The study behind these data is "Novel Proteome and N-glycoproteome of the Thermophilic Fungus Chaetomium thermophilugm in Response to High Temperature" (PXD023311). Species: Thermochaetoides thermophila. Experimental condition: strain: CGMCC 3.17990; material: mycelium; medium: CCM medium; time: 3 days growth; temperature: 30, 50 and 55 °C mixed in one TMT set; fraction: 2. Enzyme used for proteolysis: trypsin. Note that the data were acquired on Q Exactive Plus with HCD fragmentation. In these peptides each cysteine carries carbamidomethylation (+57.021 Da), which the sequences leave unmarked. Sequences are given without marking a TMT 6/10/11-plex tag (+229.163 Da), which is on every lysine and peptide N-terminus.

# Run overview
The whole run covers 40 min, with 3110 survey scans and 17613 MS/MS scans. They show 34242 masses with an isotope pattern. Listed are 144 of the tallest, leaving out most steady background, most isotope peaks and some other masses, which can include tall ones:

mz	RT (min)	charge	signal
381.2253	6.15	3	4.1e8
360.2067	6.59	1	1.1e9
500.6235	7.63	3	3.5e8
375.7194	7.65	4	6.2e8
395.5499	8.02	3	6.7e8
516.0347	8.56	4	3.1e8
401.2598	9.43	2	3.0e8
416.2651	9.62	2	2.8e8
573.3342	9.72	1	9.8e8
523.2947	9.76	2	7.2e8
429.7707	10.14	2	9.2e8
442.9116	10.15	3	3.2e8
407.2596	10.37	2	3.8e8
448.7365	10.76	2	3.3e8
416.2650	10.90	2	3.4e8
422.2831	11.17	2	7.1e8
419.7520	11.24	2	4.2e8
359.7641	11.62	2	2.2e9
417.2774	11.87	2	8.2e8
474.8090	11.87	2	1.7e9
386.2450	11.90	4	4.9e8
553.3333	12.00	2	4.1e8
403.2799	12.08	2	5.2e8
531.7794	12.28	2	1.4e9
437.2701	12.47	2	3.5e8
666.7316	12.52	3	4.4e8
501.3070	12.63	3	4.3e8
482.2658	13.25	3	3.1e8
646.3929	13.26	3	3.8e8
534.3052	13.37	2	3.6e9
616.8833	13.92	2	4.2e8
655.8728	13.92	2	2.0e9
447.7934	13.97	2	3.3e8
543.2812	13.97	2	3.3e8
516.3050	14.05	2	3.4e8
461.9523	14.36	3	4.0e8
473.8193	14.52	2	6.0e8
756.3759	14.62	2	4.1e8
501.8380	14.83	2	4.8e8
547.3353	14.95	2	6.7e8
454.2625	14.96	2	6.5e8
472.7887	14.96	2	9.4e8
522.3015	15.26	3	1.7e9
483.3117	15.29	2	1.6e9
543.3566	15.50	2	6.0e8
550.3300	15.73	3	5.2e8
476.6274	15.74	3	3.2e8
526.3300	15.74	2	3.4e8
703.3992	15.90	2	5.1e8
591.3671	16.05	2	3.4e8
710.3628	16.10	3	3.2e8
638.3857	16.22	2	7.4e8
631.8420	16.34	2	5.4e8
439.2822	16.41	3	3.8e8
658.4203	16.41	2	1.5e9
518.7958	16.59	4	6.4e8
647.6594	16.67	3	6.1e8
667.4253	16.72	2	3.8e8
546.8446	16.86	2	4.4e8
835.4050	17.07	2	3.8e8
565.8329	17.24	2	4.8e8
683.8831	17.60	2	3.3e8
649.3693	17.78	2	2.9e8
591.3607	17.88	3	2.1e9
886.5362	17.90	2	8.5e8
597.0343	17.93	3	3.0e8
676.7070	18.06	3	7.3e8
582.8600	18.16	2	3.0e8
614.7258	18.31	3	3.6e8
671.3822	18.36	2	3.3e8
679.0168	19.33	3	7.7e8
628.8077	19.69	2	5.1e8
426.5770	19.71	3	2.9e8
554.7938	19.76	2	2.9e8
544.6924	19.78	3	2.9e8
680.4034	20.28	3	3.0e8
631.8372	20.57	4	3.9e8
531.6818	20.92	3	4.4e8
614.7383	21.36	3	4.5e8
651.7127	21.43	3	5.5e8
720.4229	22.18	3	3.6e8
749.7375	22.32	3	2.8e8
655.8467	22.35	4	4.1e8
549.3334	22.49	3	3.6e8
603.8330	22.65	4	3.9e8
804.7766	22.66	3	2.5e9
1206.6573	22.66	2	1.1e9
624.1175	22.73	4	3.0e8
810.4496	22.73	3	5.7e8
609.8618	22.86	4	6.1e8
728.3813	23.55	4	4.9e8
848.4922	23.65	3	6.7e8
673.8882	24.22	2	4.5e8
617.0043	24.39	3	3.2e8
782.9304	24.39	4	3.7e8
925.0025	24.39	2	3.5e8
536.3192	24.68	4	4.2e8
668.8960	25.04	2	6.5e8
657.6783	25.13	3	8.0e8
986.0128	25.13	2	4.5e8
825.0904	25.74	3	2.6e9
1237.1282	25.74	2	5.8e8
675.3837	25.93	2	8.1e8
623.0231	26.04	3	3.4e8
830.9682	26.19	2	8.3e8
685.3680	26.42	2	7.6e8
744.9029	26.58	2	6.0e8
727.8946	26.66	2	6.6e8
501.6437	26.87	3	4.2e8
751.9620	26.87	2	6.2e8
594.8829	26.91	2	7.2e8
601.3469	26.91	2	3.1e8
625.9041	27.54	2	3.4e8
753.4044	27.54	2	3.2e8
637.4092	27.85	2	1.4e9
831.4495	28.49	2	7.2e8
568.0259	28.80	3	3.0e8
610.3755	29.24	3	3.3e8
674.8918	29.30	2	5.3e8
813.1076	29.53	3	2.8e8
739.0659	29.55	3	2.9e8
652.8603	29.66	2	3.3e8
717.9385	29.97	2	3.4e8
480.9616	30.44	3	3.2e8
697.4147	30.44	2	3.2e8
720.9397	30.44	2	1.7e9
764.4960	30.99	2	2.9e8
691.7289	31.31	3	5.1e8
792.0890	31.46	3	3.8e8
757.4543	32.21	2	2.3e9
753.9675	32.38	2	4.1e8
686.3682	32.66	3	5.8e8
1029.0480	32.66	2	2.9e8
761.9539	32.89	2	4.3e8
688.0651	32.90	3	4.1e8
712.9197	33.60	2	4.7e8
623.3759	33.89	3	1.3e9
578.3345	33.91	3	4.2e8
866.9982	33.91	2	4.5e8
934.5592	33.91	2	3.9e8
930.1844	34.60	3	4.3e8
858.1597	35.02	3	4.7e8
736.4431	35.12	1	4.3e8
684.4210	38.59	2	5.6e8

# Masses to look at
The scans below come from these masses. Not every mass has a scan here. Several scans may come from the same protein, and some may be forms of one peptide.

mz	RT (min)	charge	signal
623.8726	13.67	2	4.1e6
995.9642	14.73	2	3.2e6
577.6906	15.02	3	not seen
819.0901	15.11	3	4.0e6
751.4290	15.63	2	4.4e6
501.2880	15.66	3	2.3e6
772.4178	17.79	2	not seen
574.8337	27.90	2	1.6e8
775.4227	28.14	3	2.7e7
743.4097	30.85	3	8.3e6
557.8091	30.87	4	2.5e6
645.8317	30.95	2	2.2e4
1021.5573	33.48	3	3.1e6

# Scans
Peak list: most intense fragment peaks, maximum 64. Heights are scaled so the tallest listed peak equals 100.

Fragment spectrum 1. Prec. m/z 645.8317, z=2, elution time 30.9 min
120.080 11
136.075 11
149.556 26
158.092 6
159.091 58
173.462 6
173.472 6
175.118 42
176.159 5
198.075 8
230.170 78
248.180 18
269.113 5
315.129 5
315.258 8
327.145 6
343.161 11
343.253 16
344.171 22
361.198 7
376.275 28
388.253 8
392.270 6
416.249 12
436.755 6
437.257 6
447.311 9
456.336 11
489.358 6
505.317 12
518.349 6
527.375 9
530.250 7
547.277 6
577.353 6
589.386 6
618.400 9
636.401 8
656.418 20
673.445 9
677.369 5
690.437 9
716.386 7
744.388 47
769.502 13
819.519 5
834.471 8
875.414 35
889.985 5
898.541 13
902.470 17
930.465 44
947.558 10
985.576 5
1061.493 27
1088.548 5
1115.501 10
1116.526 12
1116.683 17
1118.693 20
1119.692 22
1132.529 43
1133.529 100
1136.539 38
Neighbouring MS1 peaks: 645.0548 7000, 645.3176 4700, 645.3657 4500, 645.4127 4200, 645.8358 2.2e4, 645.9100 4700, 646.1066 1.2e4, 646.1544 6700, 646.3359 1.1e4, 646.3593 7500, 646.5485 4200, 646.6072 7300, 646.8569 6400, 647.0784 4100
Peak identities: 175.118 y1; 361.198 y2; 547.277 y3; 875.414 y7; 416.249 b1; 744.388 b5; 930.465 b6; 158.092 y1-NH3; 344.171 y2-NH3; 530.250 y3-NH3; 388.253 a1; 902.470 a6; 159.091 W immonium; 230.170 tag ion
Leading candidate: WGGDVWWR (fairly confident)

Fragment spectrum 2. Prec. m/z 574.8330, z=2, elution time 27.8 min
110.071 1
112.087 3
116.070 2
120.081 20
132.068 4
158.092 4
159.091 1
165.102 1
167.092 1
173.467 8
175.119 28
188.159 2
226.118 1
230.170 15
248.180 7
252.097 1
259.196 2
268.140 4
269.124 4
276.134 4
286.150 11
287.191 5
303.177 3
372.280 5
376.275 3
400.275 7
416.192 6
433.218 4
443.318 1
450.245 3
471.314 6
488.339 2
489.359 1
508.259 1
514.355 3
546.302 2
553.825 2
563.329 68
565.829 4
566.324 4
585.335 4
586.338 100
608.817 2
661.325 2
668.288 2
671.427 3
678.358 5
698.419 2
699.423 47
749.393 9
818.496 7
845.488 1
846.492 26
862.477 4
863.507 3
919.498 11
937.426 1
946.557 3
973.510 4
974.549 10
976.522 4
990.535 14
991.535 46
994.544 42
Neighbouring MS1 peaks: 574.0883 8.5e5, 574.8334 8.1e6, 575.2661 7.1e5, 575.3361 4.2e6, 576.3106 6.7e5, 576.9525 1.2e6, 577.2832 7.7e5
Peak identities: 175.119 y1; 303.177 y2; 450.245 y3; 563.329 y4; 678.358 y5; 749.393 y6; 862.477 y7; 287.191 b1; 400.275 b2; 471.314 b3; 586.338 b4; 699.423 b5; 846.492 b6; 974.549 b7; 158.092 y1-NH3; 286.150 y2-NH3; 433.218 y3-NH3; 546.302 y4-NH3; 661.325 y5-NH3; 259.196 a1; 372.280 a2; 443.318 a3; 671.427 a5; 818.496 a6; 946.557 a7; 565.829 p-H2O^2; 566.324 p-NH3^2; 276.134 internal FQ; 112.087 R-NH3 immonium; 120.081 F immonium; 230.170 tag ion
Leading candidate: GLADLFQR (confident)

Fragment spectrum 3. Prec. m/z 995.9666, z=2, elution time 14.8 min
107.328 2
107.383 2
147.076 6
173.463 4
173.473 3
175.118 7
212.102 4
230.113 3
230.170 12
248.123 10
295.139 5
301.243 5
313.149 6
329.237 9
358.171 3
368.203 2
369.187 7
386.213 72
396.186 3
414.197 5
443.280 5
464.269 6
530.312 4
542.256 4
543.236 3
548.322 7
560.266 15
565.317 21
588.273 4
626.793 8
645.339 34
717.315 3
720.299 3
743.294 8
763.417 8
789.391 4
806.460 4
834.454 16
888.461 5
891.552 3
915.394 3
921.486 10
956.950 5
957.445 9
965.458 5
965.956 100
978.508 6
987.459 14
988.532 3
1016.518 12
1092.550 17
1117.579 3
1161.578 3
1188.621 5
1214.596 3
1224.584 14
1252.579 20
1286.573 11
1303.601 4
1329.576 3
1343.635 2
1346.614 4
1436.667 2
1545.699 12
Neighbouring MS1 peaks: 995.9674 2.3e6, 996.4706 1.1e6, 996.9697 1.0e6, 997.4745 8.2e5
Peak identities: nothing assigned
Leading candidate: unidentified

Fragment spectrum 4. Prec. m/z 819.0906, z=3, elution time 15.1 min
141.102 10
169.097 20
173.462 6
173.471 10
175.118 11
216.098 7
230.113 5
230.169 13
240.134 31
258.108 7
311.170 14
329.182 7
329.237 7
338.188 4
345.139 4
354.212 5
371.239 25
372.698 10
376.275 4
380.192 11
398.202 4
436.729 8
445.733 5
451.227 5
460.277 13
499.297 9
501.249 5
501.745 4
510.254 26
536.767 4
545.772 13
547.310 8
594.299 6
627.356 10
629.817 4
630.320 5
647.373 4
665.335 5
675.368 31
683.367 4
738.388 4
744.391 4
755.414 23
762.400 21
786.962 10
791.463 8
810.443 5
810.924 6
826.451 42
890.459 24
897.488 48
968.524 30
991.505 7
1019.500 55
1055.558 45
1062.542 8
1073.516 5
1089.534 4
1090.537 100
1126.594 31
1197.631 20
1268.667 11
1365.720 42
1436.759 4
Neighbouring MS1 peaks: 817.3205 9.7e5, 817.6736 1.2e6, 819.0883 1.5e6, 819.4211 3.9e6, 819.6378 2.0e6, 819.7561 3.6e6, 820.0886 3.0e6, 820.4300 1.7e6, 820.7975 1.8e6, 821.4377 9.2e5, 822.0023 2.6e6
Peak identities: 175.118 y1; 371.239 y3; 499.297 y4; 627.356 y5; 755.414 y6; 826.451 y7; 897.488 y8; 968.524 y9; 1055.558 y10; 1126.594 y11; 1197.631 y12; 1268.667 y13; 1365.720 y14; 683.367 y14^2; 1436.759 y15; 329.237 b1; 460.277 b2; 547.310 b3; 675.368 b4; 762.400 b5; 890.459 b6; 1019.500 b7; 1090.537 b8; 354.212 y3-NH3; 738.388 y6-NH3; 744.391 b5-H2O; 1073.516 b8-NH3; 647.373 a4; 991.505 a7; 1062.542 a8; 141.102 internal AP-CO; 169.097 internal AP; 216.098 internal SQ; 230.113 internal AAS; 240.134 internal APA; 258.108 internal QE; 311.170 internal APAA; 345.139 internal SQE; 398.202 internal PAAAS; 230.169 tag ion
Leading candidate: VMSQSQEAPAAASAAAQQQPVR (confident)

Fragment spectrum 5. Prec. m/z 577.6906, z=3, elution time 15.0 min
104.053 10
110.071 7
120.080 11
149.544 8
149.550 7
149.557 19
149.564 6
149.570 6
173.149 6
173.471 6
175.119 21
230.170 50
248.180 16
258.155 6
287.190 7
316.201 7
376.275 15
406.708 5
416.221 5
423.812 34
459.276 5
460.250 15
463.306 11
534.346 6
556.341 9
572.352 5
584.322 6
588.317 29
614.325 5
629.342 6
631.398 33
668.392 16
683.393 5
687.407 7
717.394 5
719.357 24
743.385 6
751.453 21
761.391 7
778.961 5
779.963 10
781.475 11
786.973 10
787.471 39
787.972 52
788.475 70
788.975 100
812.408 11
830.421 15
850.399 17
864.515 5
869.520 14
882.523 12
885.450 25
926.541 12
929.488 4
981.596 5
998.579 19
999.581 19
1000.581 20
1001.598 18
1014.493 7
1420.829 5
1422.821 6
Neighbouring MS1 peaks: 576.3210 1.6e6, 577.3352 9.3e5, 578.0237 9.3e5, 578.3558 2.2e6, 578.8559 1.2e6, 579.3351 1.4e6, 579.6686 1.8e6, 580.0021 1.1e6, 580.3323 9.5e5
Peak identities: 376.275 y1; 423.812 y3^2; 584.322 b3; 683.393 b4; 885.450 b6; 230.170 tag ion
Leading candidate: PQEVSDIKK (fairly confident)

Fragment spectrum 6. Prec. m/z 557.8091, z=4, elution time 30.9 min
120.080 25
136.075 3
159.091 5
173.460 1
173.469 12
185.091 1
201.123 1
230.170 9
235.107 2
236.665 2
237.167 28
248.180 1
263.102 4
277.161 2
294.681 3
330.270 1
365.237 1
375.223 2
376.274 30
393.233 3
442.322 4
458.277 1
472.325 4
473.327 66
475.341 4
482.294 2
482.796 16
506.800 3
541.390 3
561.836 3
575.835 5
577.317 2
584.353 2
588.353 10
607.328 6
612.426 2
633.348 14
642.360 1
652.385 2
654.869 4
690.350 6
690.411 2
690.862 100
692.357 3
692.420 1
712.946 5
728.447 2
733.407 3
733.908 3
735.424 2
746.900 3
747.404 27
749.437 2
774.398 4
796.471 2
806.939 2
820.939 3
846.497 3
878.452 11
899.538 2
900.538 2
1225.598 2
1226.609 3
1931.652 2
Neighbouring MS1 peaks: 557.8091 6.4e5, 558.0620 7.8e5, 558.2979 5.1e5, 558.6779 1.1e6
Peak identities: 376.274 y1; 473.327 y2; 237.167 y2^2; 588.353 y3; 294.681 y3^2; 735.424 y4; 393.233 b1; 607.328 b3; 482.796 b4^2; 575.835 b5^2; 633.348 b6^2; 690.862 b7^2; 747.404 b8^2; 820.939 b9^2; 878.452 b10^2; 365.237 a1; 235.107 internal FD-CO; 263.102 internal FD; 774.398 internal DKWD; 120.080 F immonium; 136.075 Y immonium; 159.091 W immonium; 230.170 tag ion
Leading candidate: YVDKWDDLFDPK (confident)

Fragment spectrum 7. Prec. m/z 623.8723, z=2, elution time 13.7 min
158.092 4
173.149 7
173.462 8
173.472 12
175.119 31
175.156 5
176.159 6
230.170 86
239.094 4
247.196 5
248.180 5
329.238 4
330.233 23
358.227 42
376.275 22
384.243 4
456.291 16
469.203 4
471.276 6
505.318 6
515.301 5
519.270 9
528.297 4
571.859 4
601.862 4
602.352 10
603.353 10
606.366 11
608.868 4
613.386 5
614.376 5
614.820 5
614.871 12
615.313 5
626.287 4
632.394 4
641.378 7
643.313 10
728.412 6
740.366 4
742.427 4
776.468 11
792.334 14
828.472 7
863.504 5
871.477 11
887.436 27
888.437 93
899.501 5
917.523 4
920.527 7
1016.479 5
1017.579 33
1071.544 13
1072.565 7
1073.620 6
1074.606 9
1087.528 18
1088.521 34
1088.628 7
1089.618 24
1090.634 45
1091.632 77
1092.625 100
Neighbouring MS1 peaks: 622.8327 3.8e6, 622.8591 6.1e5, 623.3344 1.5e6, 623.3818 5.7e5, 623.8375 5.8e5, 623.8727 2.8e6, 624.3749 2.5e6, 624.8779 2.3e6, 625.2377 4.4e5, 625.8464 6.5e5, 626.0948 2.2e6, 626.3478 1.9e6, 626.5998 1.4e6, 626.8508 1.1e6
Peak identities: 376.275 y1; 505.318 y2; 606.366 y3; 776.468 y5; 863.504 y6; 920.527 y7; 384.243 b2; 471.276 b3; 528.297 b4; 641.378 b5; 742.427 b6; 871.477 b7; 613.386 a5; 614.871 p-H2O^2; 230.170 tag ion
Leading candidate: PGSGLTEK (fairly confident)

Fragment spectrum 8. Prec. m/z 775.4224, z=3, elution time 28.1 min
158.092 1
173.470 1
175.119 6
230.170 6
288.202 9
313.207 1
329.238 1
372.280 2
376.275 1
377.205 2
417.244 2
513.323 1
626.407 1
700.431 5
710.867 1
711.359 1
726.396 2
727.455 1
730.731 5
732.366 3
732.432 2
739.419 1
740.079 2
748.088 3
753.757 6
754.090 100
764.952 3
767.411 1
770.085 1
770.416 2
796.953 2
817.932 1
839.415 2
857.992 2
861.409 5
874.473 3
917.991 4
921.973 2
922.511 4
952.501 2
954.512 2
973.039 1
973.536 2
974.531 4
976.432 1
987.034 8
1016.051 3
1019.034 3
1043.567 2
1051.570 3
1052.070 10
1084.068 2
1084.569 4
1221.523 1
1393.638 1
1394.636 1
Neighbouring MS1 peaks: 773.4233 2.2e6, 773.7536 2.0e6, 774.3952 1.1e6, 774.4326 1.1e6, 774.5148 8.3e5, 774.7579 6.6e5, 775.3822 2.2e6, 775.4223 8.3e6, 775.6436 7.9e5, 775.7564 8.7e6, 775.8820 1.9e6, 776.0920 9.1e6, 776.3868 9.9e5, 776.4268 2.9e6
Peak identities: 175.119 y1; 288.202 y2; 417.244 y3; 732.366 y5; 861.409 y6; 976.432 y7; 710.867 y9^2; 767.411 y10^2; 817.932 y11^2; 874.473 y12^2; 917.991 y13^2; 974.531 y14^2; 377.205 b1; 732.432 b9^2; 796.953 b10^2; 954.512 b12^2; 1019.034 b13^2; 158.092 y1-NH3; 513.323 b3-CH4SO; 626.407 b4-CH4SO; 727.455 b5-CH4SO; 754.090 p-CH4SO^3; 230.170 tag ion
Leading candidate: M[+15.9949]LSITLSKDEWEELR (confident)

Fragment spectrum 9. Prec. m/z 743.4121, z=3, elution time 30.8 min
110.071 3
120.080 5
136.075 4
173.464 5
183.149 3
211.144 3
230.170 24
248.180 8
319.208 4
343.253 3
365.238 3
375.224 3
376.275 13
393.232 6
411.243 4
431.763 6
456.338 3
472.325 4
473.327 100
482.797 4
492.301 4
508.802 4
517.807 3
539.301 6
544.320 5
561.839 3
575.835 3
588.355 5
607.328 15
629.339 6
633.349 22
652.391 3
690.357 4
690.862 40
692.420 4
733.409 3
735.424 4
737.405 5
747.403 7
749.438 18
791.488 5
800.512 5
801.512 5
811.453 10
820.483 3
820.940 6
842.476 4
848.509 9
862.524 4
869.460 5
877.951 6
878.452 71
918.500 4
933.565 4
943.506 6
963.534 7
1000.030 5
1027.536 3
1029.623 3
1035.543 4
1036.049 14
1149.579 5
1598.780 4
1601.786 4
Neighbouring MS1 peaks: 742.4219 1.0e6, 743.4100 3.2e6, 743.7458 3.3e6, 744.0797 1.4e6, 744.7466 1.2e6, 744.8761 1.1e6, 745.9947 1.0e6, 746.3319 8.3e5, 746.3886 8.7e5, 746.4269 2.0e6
Same neutral mass as scan 6, in a different charge state and at about the same time. Shared peaks include scan 6's b7^2, b8^2, b9^2, b10^2, y1, y2, y3 and y4.
Peak identities: 376.275 y1; 473.327 y2; 588.355 y3; 735.424 y4; 848.509 y5; 963.534 y6; 811.453 y9^2; 918.500 y11^2; 393.232 b1; 492.301 b2; 607.328 b3; 482.797 b4^2; 575.835 b5^2; 633.349 b6^2; 690.862 b7^2; 747.403 b8^2; 820.940 b9^2; 878.452 b10^2; 365.238 a1; 737.405 p-H2O^3; 120.080 F immonium; 136.075 Y immonium; 230.170 tag ion
Leading candidate: YVDKWDDLFDPK (confident)

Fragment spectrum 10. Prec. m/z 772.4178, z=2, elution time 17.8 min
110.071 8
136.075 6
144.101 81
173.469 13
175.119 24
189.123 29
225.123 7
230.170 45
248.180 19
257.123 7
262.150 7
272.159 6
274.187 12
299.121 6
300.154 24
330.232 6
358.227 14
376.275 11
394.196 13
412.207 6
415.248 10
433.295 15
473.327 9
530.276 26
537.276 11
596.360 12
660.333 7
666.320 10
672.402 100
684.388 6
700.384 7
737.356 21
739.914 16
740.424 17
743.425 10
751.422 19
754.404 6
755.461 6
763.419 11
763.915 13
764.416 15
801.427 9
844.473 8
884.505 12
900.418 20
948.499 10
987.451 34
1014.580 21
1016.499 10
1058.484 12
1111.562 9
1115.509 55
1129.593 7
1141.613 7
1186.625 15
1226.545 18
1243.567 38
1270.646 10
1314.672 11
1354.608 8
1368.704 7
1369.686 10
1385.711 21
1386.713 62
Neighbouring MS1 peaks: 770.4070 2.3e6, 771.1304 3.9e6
Peak identities: 175.119 y1; 274.187 y2; 660.333 y6; 1016.499 y10; 1129.593 y11; 415.248 b2; 755.461 b6; 884.505 b7; 1141.613 b10; 1270.646 b11; 1111.562 y11-H2O; 763.419 p-H2O^2; 230.170 tag ion; 763.915 p-H2O^2 iso1; 764.416 p-H2O^2 iso2
Leading candidate: GQLGGLEAGEEVR (fairly confident)

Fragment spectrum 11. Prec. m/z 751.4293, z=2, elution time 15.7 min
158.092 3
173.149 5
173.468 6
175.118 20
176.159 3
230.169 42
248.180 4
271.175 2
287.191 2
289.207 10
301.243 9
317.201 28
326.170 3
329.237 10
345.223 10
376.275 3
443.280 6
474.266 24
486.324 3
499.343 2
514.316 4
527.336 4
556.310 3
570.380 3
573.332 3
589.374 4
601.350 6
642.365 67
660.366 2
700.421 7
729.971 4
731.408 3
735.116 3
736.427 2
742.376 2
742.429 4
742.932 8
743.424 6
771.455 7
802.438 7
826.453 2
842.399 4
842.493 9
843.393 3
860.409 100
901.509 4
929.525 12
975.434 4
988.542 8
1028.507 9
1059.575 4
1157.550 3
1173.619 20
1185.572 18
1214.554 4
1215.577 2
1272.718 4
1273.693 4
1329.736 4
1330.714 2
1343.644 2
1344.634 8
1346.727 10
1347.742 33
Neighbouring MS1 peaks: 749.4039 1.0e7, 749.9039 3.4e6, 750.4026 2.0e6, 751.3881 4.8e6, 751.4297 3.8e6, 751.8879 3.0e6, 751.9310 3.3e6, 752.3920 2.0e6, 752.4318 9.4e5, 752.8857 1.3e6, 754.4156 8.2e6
Peak identities: 175.118 y1; 573.332 y5; 660.366 y6; 731.408 y7; 802.438 y8; 901.509 y9; 988.542 y10; 1059.575 y11; 1173.619 y12; 329.237 b1; 443.280 b2; 514.316 b3; 601.350 b4; 700.421 b5; 771.455 b6; 842.493 b7; 929.525 b8; 158.092 y1-NH3; 271.175 y2-NH3; 556.310 y5-NH3; 301.243 a1; 486.324 a3; 742.429 p-H2O^2; 230.169 tag ion
Leading candidate: VNASVAASPTSLR (confident)
Likely co-fragmented peptide: SPIDPSSDEGIR (2+), giving 345.223 y3; 474.266 y4; 527.336 b3; 642.365 b4; 826.453 b6; 860.409 y8; 975.434 y9; 1028.507 b8; 1157.550 b9; 1185.572 y11

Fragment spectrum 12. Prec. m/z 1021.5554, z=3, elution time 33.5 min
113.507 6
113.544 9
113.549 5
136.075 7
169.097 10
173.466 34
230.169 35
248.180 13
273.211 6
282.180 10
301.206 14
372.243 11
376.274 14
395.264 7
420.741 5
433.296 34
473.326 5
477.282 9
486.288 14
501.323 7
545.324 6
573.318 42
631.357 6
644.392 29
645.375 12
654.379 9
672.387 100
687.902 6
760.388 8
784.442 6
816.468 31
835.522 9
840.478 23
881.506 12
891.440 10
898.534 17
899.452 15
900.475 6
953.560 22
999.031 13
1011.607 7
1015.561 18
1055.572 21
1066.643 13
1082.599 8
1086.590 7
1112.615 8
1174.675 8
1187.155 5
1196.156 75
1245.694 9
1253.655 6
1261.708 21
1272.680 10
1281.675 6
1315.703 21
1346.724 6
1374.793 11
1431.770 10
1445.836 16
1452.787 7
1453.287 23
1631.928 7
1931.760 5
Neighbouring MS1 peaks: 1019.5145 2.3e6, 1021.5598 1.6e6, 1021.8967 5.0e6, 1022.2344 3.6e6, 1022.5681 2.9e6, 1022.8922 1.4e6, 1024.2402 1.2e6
Peak identities: 376.274 y1; 835.522 y5; 1082.599 y18^2; 1281.675 y22^2; 301.206 b1; 501.323 b3; 784.442 b6; 1253.655 b11; 900.475 b16^2; 1245.694 y9-H2O; 273.211 a1; 473.326 a3; 230.169 tag ion
Leading candidate: ASLPADDPSIGPAIQHAEEVAQFLK (fairly confident)

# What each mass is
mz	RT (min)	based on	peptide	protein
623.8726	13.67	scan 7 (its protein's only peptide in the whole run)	PGSGLTEK	Uncharacterized protein (G0SDP5) (rests on one peptide)
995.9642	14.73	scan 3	unknown	-
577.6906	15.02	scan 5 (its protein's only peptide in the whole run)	PQEVSDIKK	60S ribosomal protein L38-like protein (G0SG89) (rests on one peptide)
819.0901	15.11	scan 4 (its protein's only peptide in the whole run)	VMSQSQEAPAAASAAAQQQPVR	Uncharacterized protein (G0S8E2) (rests on one peptide)
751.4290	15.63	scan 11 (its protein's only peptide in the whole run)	VNASVAASPTSLR	Endonuclease/exonuclease/phosphatase domain-containing protein (G0SEN2) (rests on one peptide)
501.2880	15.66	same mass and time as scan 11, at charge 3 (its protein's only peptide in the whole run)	VNASVAASPTSLR	Endonuclease/exonuclease/phosphatase domain-containing protein (G0SEN2) (rests on one peptide)
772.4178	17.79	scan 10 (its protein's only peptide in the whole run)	GQLGGLEAGEEVR	Ubiquitin conjugating enzyme-like protein (G0SGF6) (rests on one peptide)
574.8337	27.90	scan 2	GLADLFQR	GST N-terminal domain-containing protein (G0SH75)
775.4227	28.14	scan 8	M[+15.9949]LSITLSKDEWEELR	GST N-terminal domain-containing protein (G0SH75)
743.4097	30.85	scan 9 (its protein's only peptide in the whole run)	YVDKWDDLFDPK	Squalene synthase (G0SAU6) (rests on one peptide)
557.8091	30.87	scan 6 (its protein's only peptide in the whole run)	YVDKWDDLFDPK	Squalene synthase (G0SAU6) (rests on one peptide)
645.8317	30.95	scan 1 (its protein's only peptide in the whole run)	WGGDVWWR	Holocytochrome c-type synthase (G0S9M6) (rests on one peptide)
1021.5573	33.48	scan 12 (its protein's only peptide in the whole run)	ASLPADDPSIGPAIQHAEEVAQFLK	Mitochondrial zinc maintenance protein 1, mitochondrial (G0RYD7) (rests on one peptide)

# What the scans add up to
- Scans 2 and 8: 2 peptides of GST N-terminal domain-containing protein (CTHT_0068990, G0SH75, Chaetomium thermophilum). These scans cover residues 211-218 and 243-257 of its 278 residues.